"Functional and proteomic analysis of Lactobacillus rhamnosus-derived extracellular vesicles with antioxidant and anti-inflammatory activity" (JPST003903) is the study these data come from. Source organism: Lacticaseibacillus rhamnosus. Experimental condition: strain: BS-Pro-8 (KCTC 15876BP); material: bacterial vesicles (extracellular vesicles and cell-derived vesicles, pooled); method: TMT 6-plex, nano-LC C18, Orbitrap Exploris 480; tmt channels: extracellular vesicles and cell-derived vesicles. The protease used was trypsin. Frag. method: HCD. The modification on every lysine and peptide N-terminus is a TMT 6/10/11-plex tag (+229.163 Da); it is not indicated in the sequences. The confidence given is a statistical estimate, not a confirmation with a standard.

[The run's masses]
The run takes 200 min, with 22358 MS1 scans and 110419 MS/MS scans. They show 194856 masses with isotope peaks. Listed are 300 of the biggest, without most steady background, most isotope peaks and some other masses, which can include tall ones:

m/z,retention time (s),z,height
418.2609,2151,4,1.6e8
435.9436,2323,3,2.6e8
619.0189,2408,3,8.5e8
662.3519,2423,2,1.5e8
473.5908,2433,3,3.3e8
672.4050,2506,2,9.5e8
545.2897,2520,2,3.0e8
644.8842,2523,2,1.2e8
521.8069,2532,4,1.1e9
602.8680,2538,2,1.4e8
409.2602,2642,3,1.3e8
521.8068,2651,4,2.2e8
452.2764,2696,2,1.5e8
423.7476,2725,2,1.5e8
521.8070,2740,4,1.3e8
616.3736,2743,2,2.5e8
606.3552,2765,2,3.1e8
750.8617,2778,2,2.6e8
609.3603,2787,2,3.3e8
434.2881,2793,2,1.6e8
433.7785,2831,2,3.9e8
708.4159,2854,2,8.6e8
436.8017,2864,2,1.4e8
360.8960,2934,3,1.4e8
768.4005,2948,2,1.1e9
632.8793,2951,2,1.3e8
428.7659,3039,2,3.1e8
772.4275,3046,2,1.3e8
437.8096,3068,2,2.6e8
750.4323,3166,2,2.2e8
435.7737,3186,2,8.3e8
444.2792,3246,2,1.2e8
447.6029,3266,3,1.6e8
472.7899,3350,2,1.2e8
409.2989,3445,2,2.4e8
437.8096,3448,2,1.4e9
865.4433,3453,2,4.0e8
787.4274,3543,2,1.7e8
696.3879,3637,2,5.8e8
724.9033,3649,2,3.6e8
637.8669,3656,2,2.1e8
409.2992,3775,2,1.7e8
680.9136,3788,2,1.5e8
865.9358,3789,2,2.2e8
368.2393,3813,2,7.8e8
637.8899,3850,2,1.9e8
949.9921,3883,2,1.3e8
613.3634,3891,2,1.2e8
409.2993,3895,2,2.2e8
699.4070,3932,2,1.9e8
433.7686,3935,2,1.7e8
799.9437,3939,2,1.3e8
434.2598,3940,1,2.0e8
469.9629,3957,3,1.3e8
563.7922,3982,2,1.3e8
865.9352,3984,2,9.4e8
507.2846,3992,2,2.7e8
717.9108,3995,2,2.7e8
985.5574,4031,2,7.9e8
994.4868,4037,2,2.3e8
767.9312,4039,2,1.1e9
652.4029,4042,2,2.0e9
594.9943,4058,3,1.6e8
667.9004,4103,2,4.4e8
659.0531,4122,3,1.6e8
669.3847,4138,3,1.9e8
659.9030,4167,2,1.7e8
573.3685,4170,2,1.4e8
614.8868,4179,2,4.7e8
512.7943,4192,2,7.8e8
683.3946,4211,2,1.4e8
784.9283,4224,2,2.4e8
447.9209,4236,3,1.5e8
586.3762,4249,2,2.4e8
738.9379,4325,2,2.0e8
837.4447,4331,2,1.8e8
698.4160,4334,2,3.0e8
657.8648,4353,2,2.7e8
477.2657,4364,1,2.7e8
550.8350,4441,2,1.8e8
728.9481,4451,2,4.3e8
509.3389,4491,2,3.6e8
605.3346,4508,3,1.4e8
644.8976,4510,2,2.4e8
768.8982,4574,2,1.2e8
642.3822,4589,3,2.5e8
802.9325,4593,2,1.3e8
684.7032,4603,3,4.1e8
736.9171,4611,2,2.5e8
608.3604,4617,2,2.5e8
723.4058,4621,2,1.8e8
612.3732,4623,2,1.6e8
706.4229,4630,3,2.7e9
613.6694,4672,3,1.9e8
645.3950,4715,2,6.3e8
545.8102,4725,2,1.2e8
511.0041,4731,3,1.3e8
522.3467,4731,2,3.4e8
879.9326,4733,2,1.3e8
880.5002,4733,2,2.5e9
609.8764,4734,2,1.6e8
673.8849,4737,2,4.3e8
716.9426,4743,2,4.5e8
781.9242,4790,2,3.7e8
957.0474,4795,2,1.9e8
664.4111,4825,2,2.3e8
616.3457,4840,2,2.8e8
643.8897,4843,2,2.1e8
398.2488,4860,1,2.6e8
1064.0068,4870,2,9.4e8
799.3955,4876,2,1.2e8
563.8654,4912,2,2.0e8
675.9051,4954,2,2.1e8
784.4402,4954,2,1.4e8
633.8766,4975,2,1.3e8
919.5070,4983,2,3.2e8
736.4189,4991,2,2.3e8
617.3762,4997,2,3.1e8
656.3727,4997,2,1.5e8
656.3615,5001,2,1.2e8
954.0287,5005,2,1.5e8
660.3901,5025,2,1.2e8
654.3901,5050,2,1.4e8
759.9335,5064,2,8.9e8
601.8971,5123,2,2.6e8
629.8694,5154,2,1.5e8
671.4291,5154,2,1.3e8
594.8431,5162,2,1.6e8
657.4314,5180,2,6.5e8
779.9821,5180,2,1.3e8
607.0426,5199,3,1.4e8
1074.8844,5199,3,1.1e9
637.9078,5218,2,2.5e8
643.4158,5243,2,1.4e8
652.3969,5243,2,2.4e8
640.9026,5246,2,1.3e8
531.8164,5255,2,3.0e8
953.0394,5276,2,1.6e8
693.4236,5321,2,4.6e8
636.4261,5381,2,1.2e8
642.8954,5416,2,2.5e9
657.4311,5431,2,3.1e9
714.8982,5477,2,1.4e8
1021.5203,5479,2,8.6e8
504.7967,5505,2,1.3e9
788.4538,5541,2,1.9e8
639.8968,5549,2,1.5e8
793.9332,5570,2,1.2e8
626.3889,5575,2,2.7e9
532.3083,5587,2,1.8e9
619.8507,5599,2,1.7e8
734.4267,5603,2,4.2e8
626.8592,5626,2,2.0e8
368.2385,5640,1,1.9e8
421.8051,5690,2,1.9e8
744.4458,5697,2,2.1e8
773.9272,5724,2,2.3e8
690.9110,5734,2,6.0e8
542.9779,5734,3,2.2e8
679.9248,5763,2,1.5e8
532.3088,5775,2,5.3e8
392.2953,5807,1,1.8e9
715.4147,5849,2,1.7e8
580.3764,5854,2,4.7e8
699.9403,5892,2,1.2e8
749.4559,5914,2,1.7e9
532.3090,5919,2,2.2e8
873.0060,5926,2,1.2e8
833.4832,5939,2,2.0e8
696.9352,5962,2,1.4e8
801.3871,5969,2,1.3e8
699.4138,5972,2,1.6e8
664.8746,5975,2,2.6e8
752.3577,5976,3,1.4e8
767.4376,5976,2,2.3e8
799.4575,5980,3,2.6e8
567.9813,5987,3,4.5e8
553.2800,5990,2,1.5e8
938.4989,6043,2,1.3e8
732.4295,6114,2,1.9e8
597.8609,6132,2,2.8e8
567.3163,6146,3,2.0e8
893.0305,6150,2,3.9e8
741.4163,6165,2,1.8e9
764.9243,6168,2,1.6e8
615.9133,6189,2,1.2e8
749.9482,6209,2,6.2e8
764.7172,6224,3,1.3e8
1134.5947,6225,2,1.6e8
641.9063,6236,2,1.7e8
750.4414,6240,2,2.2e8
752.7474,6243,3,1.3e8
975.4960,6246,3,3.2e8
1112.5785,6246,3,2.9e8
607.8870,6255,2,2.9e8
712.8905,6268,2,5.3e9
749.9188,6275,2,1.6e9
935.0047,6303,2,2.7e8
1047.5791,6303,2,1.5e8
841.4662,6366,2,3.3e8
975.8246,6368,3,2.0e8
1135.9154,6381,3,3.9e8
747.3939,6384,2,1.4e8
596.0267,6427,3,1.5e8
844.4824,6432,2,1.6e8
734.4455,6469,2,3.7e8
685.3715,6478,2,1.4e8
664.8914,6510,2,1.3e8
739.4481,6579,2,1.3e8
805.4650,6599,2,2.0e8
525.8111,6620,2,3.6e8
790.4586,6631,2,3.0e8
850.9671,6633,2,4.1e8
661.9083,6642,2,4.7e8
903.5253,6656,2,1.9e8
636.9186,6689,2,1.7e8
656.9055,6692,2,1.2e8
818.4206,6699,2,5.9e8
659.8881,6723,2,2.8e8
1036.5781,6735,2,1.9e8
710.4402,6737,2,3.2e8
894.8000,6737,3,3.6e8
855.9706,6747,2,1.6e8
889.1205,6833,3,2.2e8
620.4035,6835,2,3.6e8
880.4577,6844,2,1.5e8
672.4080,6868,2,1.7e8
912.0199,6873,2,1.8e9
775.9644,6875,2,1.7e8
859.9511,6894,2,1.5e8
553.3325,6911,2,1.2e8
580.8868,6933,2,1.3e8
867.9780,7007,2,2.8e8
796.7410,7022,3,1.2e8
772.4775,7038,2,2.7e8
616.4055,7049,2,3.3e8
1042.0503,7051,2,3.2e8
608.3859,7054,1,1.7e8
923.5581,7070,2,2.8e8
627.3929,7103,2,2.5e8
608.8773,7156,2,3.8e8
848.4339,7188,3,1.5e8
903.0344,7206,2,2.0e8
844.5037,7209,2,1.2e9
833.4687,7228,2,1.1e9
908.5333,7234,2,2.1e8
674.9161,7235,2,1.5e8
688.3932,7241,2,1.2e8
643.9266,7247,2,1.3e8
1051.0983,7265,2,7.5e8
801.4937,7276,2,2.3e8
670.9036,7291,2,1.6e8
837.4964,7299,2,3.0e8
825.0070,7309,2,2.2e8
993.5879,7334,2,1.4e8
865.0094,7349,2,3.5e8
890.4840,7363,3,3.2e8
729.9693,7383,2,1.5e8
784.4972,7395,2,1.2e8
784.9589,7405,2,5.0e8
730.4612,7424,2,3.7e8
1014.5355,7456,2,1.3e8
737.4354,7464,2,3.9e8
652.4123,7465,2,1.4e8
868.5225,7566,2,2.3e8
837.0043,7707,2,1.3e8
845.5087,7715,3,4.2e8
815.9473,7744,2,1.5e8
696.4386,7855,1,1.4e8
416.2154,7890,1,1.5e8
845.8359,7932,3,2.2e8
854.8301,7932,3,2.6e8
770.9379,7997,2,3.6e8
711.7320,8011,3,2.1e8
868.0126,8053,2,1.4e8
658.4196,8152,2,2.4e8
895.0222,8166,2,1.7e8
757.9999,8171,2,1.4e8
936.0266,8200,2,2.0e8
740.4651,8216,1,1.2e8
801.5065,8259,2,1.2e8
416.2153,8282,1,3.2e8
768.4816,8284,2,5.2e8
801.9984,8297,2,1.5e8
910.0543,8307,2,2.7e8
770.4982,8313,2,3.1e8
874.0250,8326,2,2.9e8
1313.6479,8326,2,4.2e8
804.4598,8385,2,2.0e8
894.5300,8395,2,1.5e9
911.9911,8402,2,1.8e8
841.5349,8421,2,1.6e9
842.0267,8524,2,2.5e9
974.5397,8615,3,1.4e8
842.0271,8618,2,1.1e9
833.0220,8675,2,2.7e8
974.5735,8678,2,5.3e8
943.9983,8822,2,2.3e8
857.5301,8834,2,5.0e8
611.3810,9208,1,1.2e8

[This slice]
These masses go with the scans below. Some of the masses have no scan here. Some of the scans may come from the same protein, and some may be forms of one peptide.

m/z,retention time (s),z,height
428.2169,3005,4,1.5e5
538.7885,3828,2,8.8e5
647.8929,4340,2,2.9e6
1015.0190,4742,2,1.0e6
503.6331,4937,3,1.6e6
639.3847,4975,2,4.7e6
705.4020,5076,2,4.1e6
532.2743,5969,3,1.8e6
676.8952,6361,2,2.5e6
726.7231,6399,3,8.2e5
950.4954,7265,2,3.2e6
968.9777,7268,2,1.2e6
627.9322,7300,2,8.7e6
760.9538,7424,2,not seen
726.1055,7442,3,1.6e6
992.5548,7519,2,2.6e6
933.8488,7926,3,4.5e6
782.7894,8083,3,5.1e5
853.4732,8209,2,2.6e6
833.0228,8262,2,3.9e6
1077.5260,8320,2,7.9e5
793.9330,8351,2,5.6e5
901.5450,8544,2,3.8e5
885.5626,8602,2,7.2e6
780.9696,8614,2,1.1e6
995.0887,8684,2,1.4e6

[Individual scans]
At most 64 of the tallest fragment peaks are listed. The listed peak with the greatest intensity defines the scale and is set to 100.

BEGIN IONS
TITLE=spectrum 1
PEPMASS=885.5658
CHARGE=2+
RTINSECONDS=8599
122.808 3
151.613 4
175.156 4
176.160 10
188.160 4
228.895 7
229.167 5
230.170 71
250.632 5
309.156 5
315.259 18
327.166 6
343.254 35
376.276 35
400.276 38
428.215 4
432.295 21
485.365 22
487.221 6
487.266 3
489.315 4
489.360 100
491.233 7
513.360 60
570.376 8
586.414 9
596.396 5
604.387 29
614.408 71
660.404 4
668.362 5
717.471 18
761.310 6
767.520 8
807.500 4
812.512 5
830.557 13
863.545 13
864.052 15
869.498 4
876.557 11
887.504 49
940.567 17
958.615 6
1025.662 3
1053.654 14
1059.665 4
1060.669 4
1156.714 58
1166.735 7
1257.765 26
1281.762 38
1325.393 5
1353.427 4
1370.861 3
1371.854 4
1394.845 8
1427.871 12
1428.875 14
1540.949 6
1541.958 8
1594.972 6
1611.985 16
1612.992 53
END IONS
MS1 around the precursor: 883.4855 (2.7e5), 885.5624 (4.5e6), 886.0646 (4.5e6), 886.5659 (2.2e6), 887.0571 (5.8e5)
Possible peptides:
1) LGITPTQIIDLK, probability 0.99
Assignments:
230.17	whole tag
309.16	PTQ-H2O internal
315.26	a1
327.17	PTQ internal
343.25	b1
376.28	y1
400.28	b2
428.22	TPTQ internal
485.37	a3
489.36	y2
513.36	b3
586.41	a4
596.40	b4-H2O
604.39	y3
614.41	b4
668.36	PTQIID internal
717.47	y4
812.51	b6
830.56	y5
876.56	precursor-H2O 2+
940.57	b7
958.62	y6
1025.66	a8
1053.65	b8
1059.67	y7
1060.67	y7 isotope
1156.71	y8
1166.74	b9
1257.77	y9
1281.76	b10
1394.85	b11
1427.87	y11
1428.88	y11 isotope

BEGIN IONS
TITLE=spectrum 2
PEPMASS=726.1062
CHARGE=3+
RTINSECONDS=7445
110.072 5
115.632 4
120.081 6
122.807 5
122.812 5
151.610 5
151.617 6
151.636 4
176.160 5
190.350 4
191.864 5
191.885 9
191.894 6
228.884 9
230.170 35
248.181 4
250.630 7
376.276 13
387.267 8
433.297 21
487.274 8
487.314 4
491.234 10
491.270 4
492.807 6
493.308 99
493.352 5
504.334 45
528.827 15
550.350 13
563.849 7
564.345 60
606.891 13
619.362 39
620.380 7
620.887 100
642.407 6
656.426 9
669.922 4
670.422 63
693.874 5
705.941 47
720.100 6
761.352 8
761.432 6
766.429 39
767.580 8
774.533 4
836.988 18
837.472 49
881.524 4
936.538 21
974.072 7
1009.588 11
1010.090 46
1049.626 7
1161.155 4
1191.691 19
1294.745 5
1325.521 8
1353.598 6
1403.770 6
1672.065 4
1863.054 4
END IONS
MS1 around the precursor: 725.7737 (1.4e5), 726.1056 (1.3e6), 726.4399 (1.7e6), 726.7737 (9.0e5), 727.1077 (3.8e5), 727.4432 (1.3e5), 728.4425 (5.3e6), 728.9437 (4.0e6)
Possible peptides:
1) SVKPDAALVAFDAGK, probability 0.99
Assignments:
120.08	F immonium
230.17	whole tag
376.28	y1
387.27	b3 2+
433.30	y2
493.31	b5 2+
504.33	y3
528.83	b6 2+
564.35	b7 2+
619.36	y4
620.89	b8 2+
670.42	b9 2+
693.87	y12-NH3 2+
705.94	b10 2+
720.10	precursor-H2O 3+
766.43	y5
836.99	b12 2+
837.47	y6
936.54	y7
1049.63	y8
1191.69	y10
1403.77	y12

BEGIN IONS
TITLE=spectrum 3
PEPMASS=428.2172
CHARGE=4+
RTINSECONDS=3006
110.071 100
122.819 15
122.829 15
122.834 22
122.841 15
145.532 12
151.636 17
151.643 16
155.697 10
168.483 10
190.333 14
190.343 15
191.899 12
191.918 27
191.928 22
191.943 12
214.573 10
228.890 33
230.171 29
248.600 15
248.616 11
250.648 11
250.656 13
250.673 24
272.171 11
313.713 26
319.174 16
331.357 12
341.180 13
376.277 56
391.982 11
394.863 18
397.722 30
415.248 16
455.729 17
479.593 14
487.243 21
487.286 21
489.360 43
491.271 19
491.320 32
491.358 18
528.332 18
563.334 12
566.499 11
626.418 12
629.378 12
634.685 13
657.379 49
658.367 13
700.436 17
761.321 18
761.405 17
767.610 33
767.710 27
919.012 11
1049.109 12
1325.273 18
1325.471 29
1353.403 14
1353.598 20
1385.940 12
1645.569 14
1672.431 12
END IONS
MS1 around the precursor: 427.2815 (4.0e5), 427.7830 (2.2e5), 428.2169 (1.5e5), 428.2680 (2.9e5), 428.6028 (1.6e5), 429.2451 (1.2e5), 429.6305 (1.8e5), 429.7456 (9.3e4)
Possible peptides:
1) IAEDHDYHDLPR, probability 0.45
Assignments:
110.07	H immonium
230.17	whole tag
250.65	y4 2+
272.17	y2
319.17	y5 2+
455.73	b6 2+
658.37	b4

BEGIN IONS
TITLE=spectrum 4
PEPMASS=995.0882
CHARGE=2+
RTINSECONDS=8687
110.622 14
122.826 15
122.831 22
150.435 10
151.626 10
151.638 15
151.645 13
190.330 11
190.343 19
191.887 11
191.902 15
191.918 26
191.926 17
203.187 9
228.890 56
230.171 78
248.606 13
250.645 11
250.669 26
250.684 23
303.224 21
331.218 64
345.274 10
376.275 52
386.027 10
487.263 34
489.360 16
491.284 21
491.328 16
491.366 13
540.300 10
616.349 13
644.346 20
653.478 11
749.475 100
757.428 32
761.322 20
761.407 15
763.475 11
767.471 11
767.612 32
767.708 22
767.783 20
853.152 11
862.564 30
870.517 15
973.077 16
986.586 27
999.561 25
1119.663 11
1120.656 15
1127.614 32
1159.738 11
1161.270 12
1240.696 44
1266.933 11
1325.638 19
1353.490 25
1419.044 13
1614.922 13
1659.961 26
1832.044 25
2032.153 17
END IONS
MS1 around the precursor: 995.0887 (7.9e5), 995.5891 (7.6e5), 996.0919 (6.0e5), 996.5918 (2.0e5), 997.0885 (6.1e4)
Possible peptides:
1) TPSELLEQLPYIK, probability 0.99
Assignments:
230.17	whole tag
303.22	a1
331.22	b1
376.28	y1
489.36	y2
540.30	PSELL internal
616.35	a4
644.35	b4
749.48	y4
757.43	b5
862.56	y5
870.52	b6
999.56	b7
1119.66	y7
1127.61	b8
1240.70	b9

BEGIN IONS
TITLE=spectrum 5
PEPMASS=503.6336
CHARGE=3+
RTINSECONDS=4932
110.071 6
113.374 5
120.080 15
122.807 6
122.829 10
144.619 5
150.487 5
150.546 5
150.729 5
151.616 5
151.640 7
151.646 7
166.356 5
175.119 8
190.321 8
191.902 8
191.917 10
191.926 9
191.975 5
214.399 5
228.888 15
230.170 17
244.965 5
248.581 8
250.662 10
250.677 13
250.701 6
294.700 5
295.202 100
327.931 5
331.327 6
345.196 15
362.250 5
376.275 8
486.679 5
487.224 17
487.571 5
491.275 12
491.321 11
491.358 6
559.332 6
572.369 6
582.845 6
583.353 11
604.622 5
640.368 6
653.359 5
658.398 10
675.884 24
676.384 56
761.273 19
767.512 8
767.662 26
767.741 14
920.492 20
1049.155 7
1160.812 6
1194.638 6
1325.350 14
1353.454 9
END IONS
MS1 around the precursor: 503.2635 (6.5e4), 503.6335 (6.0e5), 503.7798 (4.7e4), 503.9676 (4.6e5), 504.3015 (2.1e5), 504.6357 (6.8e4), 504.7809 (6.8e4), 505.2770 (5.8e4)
Possible peptides:
1) DLTVFDGKR, probability 0.40
Assignments:
120.08	F immonium
175.12	y1
230.17	whole tag
295.20	y3 2+
345.20	b1
559.33	b3
572.37	y3-NH3
582.85	y8 2+
658.40	b4
920.49	b6

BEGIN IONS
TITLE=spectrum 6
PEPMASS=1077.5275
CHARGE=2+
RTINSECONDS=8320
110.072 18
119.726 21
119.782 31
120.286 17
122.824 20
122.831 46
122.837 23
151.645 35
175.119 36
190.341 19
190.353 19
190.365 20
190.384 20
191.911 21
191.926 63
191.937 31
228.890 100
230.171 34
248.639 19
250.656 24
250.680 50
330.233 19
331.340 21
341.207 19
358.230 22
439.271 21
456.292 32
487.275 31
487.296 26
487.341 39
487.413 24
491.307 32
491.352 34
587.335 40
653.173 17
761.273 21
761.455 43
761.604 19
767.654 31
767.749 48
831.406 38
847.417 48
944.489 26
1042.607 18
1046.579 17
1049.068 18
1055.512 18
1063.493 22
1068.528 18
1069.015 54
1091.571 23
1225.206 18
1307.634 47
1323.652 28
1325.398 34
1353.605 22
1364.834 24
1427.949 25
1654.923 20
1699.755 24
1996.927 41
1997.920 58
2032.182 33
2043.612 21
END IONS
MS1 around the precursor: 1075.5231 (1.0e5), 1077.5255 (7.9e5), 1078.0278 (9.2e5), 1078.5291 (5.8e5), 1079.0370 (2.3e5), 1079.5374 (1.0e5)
Possible peptides:
1) QEQTDLFTDMEMPLAR, probability 0.99
Assignments:
175.12	y1
230.17	whole tag
330.23	a1
358.23	b1
439.27	y4-NH3
456.29	y4
487.28	b2
587.34	y5
831.41	b5
847.42	y7
944.49	b6
1063.49	y9
1068.53	precursor-H2O 2+
1069.02	precursor-NH3 2+
1091.57	b7
1307.63	b9
1323.65	y11

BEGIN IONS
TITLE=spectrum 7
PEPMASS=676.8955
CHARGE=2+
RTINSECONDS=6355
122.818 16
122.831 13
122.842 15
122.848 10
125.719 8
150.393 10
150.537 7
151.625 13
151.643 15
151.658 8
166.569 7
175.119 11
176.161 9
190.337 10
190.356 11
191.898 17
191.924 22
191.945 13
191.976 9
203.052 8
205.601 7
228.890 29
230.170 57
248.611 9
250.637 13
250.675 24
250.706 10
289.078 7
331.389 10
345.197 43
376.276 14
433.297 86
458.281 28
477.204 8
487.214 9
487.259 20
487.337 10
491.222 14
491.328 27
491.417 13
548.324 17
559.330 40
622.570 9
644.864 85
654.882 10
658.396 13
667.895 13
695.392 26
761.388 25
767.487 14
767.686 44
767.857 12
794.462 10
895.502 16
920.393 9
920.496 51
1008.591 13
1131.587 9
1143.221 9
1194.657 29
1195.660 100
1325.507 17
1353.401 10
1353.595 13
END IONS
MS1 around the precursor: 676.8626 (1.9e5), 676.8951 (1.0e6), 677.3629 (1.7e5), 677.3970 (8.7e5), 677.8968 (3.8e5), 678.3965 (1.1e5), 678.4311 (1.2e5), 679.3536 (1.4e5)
Possible peptides:
1) DLTVFDGK, probability 0.99
Assignments:
230.17	whole tag
345.20	b1
376.28	y1
433.30	y2
458.28	b2
548.32	y3
559.33	b3
658.40	b4
667.90	precursor-H2O 2+
695.39	y4
794.46	y5
895.50	y6
920.50	b6
1008.59	y7

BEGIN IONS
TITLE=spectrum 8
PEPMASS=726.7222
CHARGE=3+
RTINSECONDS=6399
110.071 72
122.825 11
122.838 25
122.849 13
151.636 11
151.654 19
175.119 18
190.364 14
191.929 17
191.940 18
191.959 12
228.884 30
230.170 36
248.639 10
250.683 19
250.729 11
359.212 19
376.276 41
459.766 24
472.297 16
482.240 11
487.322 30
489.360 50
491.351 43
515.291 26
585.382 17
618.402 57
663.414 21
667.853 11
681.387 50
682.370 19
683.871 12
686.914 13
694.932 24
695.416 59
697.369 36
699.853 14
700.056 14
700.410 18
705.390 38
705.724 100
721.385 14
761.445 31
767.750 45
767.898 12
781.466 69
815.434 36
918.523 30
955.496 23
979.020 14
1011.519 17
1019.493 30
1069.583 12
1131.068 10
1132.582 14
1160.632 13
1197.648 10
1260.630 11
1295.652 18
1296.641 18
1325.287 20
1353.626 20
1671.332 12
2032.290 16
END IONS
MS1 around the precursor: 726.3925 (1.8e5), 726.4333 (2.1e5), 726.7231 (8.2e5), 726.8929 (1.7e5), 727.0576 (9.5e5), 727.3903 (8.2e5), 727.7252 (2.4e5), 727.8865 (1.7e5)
Possible peptides:
1) ELLDDM(+15.99)GIQHYELK, probability 0.99
Assignments:
110.07	H immonium
230.17	whole tag
359.21	b1
376.28	y1
459.77	y5 2+
472.30	b2
489.36	y2
585.38	b3
618.40	y3
682.37	y9 2+
700.41	b4
705.39	precursor-CH4SO 3+
781.47	y4
815.43	b5
918.52	y5
955.50	b7-CH4SO
1019.49	b7
1132.58	b8
1260.63	b9

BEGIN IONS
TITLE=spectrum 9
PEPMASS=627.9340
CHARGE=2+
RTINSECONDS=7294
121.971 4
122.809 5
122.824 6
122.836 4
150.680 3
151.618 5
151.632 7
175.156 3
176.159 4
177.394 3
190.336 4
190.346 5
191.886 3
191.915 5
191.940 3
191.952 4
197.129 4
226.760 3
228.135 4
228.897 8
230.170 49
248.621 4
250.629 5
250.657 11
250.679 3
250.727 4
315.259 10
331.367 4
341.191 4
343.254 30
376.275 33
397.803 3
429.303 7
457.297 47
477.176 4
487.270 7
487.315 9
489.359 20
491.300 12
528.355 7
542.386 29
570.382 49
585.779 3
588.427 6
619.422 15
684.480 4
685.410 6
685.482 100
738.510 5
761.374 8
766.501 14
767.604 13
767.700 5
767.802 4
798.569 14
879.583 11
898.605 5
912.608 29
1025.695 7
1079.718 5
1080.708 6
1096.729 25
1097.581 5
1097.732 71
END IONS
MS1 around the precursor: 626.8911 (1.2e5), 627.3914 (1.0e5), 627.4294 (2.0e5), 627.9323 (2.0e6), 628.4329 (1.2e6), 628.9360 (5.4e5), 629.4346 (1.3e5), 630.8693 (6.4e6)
Possible peptides:
1) LNLPVIK, probability 0.95
Assignments:
197.13	PV internal
228.14	NL internal
230.17	whole tag
315.26	a1
343.25	b1
376.28	y1
429.30	a2
457.30	b2
489.36	y2
542.39	a3
570.38	b3
588.43	y3
619.42	precursor-NH3 2+
685.48	y4
738.51	a5
766.50	b5
798.57	y5
879.58	b6
912.61	y6

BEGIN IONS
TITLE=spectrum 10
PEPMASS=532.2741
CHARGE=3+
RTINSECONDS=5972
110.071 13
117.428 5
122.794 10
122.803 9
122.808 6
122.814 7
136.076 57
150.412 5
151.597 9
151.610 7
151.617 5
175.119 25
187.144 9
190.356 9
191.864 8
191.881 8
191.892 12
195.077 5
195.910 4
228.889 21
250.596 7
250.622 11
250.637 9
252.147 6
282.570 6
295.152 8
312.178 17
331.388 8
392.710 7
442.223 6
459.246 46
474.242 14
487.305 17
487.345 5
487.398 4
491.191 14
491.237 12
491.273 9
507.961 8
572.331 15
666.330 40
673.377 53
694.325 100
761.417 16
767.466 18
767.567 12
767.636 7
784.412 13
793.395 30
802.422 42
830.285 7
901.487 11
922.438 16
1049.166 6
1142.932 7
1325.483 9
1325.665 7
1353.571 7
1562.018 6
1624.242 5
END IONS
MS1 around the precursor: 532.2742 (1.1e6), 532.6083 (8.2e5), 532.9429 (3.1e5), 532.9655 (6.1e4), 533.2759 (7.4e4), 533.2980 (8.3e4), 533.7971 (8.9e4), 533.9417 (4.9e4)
Possible peptides:
1) EDGYVETLFHR, probability 0.99
Assignments:
110.07	H immonium
136.08	Y immonium
175.12	y1
295.15	y2-NH3
312.18	y2
392.71	y6-H2O 2+
442.22	y3-NH3
459.25	y3
474.24	b2
572.33	y4
666.33	a4
673.38	y5
694.33	b4
784.41	y6-H2O
793.40	b5
802.42	y6
901.49	y7
922.44	b6

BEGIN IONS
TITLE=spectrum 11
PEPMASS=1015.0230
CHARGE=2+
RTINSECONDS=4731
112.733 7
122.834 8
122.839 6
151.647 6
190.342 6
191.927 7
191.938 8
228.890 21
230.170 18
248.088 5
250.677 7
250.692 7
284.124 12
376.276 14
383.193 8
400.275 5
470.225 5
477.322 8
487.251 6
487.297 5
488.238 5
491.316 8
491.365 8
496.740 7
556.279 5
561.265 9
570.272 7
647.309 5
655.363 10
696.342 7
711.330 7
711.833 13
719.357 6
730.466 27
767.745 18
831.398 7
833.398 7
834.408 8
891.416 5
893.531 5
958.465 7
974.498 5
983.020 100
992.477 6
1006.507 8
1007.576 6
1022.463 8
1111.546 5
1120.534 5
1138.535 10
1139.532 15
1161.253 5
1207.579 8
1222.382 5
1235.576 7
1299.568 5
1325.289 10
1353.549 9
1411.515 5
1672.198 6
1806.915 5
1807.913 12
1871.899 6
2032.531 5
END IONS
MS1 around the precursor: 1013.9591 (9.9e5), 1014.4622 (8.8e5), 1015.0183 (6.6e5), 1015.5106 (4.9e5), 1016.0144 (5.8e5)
Possible peptides:
1) GLM(+15.99)GDTSDNYPGVTK, probability 0.99
Assignments:
230.17	whole tag
376.28	y1
400.28	b2
477.32	y2
655.36	b5-CH4SO
719.36	b5
730.47	y5
893.53	y6
958.47	b8-CH4SO
983.02	precursor-CH4SO 2+
1006.51	precursor-NH3 2+
1007.58	y7
1022.46	b8
1235.58	b10-CH4SO
1299.57	b10

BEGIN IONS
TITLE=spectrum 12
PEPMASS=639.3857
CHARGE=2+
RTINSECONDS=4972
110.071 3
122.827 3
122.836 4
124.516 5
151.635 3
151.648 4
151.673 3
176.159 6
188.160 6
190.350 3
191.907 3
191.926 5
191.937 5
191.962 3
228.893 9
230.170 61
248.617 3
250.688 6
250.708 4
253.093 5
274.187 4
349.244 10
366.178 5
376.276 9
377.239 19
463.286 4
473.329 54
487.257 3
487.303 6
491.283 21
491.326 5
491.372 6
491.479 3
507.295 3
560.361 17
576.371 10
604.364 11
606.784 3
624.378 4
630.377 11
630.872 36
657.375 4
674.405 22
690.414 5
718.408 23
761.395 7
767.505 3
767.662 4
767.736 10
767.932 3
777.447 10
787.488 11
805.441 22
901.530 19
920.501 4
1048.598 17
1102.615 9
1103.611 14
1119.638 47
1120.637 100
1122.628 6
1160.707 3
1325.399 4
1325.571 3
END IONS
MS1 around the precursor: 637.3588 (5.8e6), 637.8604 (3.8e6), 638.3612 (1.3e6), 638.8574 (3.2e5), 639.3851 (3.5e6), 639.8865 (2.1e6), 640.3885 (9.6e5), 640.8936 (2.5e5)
Possible peptides:
1) FNLNSPK, probability 0.99
Assignments:
230.17	whole tag
349.24	a1
376.28	y1
377.24	b1
463.29	a2
473.33	y2
491.28	b2
560.36	y3
576.37	a3
604.36	b3
630.38	precursor-H2O 2+
630.87	precursor-NH3 2+
657.38	y4-NH3
674.41	y4
690.41	a4
718.41	b4
777.45	a5
787.49	y5
805.44	b5
901.53	y6

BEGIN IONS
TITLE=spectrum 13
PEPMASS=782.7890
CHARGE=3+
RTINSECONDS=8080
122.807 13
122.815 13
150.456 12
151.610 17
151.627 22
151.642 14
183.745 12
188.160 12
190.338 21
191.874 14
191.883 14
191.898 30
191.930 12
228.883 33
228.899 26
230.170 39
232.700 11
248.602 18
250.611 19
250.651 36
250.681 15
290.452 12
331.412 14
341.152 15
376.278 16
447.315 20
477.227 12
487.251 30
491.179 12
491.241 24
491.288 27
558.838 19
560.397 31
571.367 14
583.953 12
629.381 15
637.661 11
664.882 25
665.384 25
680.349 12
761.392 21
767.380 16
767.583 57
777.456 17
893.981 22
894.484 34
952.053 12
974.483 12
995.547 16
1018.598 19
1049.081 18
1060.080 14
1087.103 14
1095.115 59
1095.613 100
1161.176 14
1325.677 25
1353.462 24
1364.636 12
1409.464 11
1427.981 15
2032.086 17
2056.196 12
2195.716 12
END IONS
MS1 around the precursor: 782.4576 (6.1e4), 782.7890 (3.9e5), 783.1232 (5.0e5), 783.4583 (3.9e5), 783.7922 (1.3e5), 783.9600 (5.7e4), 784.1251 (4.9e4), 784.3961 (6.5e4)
Possible peptides:
1) SQALFALRPDLTEDLAK, probability 0.80
Assignments:
230.17	whole tag
376.28	y1
447.32	y2
558.84	b8 2+
560.40	y3
629.38	b4
664.88	b10 2+
665.38	b10 2+ isotope
893.98	b14 2+
894.48	b14 2+ isotope
1018.60	y7

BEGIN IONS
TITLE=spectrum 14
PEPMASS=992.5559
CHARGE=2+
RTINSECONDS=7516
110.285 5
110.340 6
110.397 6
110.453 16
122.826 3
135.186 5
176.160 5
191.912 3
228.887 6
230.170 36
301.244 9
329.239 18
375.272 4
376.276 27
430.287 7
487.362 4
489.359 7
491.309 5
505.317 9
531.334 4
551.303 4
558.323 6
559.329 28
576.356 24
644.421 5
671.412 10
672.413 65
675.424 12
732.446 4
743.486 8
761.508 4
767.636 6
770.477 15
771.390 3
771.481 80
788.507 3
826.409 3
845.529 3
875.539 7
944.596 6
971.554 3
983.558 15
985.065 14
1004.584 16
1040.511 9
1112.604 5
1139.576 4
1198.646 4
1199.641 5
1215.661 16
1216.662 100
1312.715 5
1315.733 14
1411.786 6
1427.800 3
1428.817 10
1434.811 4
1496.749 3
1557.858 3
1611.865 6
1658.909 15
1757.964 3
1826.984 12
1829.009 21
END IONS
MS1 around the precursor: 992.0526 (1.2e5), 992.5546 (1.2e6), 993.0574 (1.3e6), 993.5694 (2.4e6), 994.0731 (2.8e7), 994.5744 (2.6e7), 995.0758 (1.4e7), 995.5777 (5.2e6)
Possible peptides:
1) TGYSTSVDVLNELK, probability 0.90
Assignments:
230.17	whole tag
376.28	y1
489.36	y2
551.30	b3
732.45	y4
826.41	b6
845.53	y5
944.60	y6
983.56	precursor-H2O 2+
1040.51	b8
1139.58	b9

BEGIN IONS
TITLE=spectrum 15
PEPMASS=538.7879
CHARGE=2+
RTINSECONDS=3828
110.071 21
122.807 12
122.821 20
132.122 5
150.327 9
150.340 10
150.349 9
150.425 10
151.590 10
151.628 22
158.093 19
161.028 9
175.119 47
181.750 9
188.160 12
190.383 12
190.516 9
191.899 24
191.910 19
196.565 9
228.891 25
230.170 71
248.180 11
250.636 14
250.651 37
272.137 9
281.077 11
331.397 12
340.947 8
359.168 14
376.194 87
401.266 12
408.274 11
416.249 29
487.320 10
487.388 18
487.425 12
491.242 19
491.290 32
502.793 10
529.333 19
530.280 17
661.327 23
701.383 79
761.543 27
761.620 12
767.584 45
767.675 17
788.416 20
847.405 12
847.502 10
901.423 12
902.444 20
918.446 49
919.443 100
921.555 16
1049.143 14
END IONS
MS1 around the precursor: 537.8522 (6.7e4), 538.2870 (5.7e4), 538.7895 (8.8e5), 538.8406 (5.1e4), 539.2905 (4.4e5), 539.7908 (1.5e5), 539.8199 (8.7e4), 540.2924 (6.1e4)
Possible peptides:
1) WLGDSNR, probability 0.60
Assignments:
158.09	y1-NH3
175.12	y1
230.17	whole tag
272.14	y2-NH3
359.17	y3-NH3
376.19	y3
416.25	b1
529.33	b2
530.28	precursor-NH3 2+
661.33	y6
701.38	b4
788.42	b5

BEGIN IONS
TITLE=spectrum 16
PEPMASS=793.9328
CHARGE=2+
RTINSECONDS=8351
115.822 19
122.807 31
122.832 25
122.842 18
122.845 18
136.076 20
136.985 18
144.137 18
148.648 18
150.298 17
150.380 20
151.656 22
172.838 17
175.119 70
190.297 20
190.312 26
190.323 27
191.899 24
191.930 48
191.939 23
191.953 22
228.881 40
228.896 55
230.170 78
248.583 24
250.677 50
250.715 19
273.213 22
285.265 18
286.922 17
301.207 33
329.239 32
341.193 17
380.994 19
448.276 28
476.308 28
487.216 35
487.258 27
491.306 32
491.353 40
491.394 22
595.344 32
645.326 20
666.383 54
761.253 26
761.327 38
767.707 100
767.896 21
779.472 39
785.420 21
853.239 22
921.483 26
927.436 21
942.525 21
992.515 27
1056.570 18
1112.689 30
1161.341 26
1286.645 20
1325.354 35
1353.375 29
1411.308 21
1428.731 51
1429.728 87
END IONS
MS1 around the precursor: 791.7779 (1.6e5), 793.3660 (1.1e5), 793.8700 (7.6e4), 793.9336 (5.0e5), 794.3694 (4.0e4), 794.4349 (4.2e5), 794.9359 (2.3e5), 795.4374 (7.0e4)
Possible peptides:
1) AFFALYNQLDR, probability 0.99
Assignments:
136.08	Y immonium
175.12	y1
230.17	whole tag
273.21	a1
301.21	b1
448.28	b2
595.34	b3
645.33	y5
666.38	b4
779.47	b5
785.42	precursor-NH3 2+
921.48	y7
942.53	b6
992.52	y8
1056.57	b7
1286.65	y10

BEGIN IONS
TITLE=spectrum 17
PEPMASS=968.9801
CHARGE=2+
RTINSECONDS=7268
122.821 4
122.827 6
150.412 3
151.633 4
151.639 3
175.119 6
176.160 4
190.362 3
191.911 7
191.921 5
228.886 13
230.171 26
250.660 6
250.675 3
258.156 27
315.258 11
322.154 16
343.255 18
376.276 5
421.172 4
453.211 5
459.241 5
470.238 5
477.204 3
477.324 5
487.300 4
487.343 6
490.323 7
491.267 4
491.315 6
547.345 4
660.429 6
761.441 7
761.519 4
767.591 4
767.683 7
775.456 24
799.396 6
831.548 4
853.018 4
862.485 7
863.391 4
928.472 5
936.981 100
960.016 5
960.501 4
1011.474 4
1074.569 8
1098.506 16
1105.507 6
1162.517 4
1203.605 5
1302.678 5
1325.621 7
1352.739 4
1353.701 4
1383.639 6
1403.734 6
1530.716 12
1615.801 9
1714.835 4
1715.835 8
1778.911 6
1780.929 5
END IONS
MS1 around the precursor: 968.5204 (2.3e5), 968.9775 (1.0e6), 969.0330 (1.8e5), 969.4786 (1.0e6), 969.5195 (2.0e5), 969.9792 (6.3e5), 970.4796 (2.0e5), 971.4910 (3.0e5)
Possible peptides:
1) IFGLDSPDEVTPDM(+15.99)R, probability 0.99
Assignments:
175.12	y1
230.17	whole tag
258.16	y2-CH4SO
315.26	a1
322.15	y2
343.26	b1
470.24	y4-CH4SO
490.32	b2
547.35	b3
660.43	b4
775.46	b5
799.40	y7-CH4SO
862.49	b6
863.39	y7
936.98	precursor-CH4SO 2+
1011.47	y9-CH4SO
1074.57	b8
1098.51	y10-CH4SO
1203.61	b9
1302.68	b10
1383.64	y13-CH4SO
1403.73	b11
1530.72	y14-CH4SO
1615.80	b13

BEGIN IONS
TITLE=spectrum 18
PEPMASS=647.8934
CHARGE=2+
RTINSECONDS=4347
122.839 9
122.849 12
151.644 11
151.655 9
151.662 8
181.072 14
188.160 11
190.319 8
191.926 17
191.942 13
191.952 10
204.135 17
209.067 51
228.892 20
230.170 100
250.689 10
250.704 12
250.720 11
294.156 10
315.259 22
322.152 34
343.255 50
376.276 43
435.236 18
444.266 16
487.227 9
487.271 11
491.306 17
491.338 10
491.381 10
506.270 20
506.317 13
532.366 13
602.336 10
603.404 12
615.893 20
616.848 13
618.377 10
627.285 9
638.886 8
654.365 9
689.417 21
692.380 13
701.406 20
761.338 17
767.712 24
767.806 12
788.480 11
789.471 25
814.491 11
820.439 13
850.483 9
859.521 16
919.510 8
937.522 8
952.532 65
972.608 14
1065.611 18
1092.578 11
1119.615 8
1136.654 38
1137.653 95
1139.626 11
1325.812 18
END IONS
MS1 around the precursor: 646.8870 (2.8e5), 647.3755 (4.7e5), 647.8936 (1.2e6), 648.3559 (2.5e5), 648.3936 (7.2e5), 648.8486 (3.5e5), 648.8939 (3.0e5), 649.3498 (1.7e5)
Possible peptides:
1) IYGEAGVK, probability 0.99
Assignments:
230.17	whole tag
315.26	a1
343.26	b1
376.28	y1
506.32	b2
532.37	y3
603.40	y4
638.89	precursor-H2O 2+
692.38	b4
789.47	y6
820.44	b6
919.51	b7
952.53	y7

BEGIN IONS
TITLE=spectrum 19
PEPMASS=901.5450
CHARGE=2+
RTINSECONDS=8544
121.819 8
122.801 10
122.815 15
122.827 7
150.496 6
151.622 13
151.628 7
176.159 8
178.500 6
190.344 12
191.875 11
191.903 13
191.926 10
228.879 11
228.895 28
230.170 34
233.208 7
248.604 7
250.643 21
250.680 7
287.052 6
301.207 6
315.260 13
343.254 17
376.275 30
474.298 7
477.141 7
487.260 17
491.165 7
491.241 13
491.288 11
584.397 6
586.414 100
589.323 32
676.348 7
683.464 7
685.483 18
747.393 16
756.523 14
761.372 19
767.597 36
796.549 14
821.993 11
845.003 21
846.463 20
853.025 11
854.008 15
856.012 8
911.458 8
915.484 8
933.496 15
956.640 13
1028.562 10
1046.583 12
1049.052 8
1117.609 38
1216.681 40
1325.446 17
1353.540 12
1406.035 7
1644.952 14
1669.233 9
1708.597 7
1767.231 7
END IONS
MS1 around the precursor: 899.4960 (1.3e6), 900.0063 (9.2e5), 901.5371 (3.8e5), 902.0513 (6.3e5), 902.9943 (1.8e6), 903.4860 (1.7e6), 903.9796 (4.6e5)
Possible peptides:
1) IMDSAVSLAVPLK, probability 0.99
Assignments:
230.17	whole tag
315.26	a1
343.25	b1
376.28	y1
474.30	b2
586.41	y3
589.32	b3
676.35	b4
685.48	y4
747.39	b5
756.52	y5
846.46	b6
915.48	b7-H2O
933.50	b7
956.64	y7
1028.56	b8-H2O
1046.58	b8
1117.61	b9
1216.68	b10

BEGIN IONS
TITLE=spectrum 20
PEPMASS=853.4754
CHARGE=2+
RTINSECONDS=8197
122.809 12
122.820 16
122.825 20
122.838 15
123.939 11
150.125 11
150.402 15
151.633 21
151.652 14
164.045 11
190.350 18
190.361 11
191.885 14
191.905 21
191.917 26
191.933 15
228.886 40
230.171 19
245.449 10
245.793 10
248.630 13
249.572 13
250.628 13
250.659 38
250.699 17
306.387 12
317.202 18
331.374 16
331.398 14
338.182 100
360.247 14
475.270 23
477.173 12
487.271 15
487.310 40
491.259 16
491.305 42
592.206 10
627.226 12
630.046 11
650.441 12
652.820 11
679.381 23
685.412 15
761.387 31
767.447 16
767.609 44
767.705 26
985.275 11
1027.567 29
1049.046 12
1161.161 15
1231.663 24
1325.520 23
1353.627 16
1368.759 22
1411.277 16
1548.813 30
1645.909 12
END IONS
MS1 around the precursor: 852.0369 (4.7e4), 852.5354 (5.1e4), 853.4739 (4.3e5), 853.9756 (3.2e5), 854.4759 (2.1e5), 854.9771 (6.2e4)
Possible peptides:
1) SASPIVQDILDYR, probability 0.90
Assignments:
230.17	whole tag
317.20	b1
338.18	y2
360.25	a2
475.27	b3
679.38	y5
685.41	b5
1027.57	b8
1231.66	y10
1368.76	b11

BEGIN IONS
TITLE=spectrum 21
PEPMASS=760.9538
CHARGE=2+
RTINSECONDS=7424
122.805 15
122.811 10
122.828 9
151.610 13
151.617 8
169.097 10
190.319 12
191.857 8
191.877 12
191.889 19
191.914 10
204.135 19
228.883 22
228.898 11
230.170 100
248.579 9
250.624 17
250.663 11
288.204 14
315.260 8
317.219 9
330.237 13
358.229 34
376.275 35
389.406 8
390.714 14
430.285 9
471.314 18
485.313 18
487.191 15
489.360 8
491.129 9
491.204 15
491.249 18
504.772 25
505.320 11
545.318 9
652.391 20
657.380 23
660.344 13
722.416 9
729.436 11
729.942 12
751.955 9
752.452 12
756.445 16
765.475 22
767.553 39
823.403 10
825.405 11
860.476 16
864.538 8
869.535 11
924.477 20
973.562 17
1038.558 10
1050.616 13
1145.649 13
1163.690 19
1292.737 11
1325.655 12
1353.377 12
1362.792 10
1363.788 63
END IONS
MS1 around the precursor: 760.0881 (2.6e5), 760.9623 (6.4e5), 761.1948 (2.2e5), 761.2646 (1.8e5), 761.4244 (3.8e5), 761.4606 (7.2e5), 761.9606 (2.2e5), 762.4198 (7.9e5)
Possible peptides:
1) QLGEVLFEK, probability 0.90
Assignments:
230.17	whole tag
330.24	a1
358.23	b1
376.28	y1
471.31	b2
505.32	y2
652.39	y3
657.38	b4
751.96	precursor-H2O 2+
752.45	precursor-NH3 2+
756.45	b5
765.48	y4
864.54	y5
869.54	b6
1050.62	y7
1145.65	b8
1163.69	y8

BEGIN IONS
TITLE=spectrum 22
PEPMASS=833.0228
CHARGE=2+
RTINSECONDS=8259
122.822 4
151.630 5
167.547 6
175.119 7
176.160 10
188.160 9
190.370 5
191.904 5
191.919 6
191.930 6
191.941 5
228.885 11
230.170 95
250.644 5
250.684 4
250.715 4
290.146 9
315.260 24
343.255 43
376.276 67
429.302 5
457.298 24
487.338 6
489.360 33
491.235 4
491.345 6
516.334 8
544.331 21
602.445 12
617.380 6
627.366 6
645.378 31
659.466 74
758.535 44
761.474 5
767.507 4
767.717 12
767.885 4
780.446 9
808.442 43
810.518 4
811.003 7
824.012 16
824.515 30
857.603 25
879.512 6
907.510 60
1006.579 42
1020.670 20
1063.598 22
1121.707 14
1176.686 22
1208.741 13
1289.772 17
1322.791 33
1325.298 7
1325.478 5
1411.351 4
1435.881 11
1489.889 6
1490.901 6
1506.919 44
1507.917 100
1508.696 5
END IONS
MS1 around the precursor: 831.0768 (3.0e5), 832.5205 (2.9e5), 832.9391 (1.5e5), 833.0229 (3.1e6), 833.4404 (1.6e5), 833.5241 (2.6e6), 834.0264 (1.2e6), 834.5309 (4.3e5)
Possible peptides:
1) LNSTYVVGLLK, probability 0.99
Assignments:
230.17	whole tag
315.26	a1
343.26	b1
376.28	y1
429.30	y6 2+
457.30	b2
489.36	y2
516.33	a3
544.33	b3
602.45	y3
617.38	a4
627.37	b4-H2O
645.38	b4
659.47	y4
758.54	y5
780.45	a5
808.44	b5
824.01	precursor-H2O 2+
824.52	precursor-NH3 2+
857.60	y6
879.51	a6
907.51	b6
1006.58	b7
1020.67	y7
1063.60	b8
1121.71	y8
1176.69	b9
1208.74	y9
1289.77	b10
1322.79	y10

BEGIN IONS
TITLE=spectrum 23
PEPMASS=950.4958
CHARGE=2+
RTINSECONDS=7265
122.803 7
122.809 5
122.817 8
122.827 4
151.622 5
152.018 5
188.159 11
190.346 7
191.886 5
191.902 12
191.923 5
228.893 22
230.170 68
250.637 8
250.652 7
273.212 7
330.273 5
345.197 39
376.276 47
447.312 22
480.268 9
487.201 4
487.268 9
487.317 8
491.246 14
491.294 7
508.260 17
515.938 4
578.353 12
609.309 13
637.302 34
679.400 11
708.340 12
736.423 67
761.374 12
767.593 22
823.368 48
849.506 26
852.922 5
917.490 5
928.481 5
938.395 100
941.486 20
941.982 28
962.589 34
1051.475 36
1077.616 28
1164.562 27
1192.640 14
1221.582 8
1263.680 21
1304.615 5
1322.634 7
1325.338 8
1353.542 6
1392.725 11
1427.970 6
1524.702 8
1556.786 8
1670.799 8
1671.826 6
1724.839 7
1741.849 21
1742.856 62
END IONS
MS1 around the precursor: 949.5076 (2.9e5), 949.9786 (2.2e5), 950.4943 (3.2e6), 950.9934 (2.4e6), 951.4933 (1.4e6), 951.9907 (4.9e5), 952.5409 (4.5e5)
Possible peptides:
1) DYEADDIIGTMAK, probability 0.99
Assignments:
230.17	whole tag
345.20	b1
376.28	y1
447.31	y2
480.27	a2
508.26	b2
578.35	y3
609.31	a3
637.30	b3
679.40	y4
708.34	b4
736.42	y5
823.37	b5
849.51	y6
938.40	b6
941.49	precursor-H2O 2+
941.98	precursor-NH3 2+
962.59	y7
1051.48	b7
1077.62	y8
1164.56	b8
1192.64	y9
1221.58	b9
1263.68	y10
1304.62	b10-H2O
1322.63	b10
1392.73	y11
1524.70	b12

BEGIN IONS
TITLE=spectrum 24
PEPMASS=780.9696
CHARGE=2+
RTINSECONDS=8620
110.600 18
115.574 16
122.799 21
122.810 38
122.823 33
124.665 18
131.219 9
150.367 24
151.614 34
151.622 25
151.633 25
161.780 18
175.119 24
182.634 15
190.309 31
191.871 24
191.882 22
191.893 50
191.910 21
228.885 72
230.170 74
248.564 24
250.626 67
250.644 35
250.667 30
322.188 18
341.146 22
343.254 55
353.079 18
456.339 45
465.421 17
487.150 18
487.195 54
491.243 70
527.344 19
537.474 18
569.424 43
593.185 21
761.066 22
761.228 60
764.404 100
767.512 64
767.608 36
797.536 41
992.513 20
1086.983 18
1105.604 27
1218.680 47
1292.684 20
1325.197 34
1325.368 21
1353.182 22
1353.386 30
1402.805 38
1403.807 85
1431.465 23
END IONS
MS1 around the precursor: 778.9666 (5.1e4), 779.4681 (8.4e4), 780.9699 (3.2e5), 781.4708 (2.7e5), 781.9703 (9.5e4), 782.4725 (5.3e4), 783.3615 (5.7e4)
Possible peptides:
1) LLLIDGNSIAFR, probability 0.99
Assignments:
175.12	y1
230.17	whole tag
322.19	y2
343.25	b1
456.34	b2
569.42	b3
764.40	y7
797.54	b5
992.51	y9
1105.60	y10
1218.68	y11

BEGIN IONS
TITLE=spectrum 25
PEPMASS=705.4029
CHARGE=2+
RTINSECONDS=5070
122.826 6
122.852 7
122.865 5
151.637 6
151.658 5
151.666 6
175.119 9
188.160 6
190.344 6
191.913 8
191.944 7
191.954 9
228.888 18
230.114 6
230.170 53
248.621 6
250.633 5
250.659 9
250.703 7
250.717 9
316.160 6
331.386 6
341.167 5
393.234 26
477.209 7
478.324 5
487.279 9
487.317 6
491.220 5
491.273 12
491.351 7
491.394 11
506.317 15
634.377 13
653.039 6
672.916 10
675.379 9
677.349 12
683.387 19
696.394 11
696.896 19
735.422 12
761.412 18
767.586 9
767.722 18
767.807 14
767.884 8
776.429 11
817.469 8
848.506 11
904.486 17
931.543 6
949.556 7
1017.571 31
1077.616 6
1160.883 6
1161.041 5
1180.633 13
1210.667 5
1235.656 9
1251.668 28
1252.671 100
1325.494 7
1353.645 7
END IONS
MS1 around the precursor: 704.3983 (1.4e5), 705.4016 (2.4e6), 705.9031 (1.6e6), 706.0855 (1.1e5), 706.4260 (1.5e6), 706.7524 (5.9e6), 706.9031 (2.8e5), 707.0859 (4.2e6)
Possible peptides:
1) YLQTLTQTGR, probability 0.99
Assignments:
175.12	y1
230.17	whole tag
316.16	y3-NH3
393.23	b1
478.32	a2
506.32	b2
634.38	b3
675.38	y6
696.39	precursor-H2O 2+
696.90	precursor-H2O 2+ isotope
735.42	b4
776.43	y7
848.51	b5
904.49	y8
931.54	b6-H2O
949.56	b6
1017.57	y9
1077.62	b7

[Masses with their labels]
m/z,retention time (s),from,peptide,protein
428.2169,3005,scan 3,IAEDHDYHDLPR (only a guess),"polA, if the peptide is right"
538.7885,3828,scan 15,WLGDSNR (uncertain),"polA, if the peptide is right"
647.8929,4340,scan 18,IYGEAGVK,polA
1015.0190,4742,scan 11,GLM(+15.99)GDTSDNYPGVTK,polA
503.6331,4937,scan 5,DLTVFDGKR (only a guess),"polA, if the peptide is right"
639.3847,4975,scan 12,FNLNSPK,polA
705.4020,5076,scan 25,YLQTLTQTGR,polA
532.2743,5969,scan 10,EDGYVETLFHR,polA
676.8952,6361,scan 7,DLTVFDGK,polA
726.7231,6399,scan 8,ELLDDM(+15.99)GIQHYELK,polA
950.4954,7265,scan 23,DYEADDIIGTMAK,polA
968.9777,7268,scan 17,IFGLDSPDEVTPDM(+15.99)R,polA
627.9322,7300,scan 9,LNLPVIK,polA
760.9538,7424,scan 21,QLGEVLFEK,polA
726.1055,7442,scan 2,SVKPDAALVAFDAGK,polA
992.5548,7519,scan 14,TGYSTSVDVLNELK,polA
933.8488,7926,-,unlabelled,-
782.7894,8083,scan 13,SQALFALRPDLTEDLAK (uncertain),"polA, if the peptide is right"
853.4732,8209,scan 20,SASPIVQDILDYR,polA
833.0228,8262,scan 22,LNSTYVVGLLK,polA
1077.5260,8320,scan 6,QEQTDLFTDMEMPLAR,polA
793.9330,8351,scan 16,AFFALYNQLDR,polA
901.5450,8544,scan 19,IMDSAVSLAVPLK,polA
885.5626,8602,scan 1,LGITPTQIIDLK,polA
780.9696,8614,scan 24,LLLIDGNSIAFR,polA
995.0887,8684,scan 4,TPSELLEQLPYIK,polA

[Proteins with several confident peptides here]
- Scans 1, 2, 4, 6, 7, 8, 9, 10, 11, 12, 14, 16, 17, 18, 19, 20, 21, 22, 23, 24 and 25: 21 peptides of DNA polymerase I (polA, A0A508Z1W5). These scans cover residues 7-29, 54-68, 86-125, 175-201, 373-380, 474-489, 524-554, 558-584, 589-599, 611-620, 693-707, 764-774 and 856-868 of its 881 residues. Scans 3, 5, 13 and 15 may belong here too.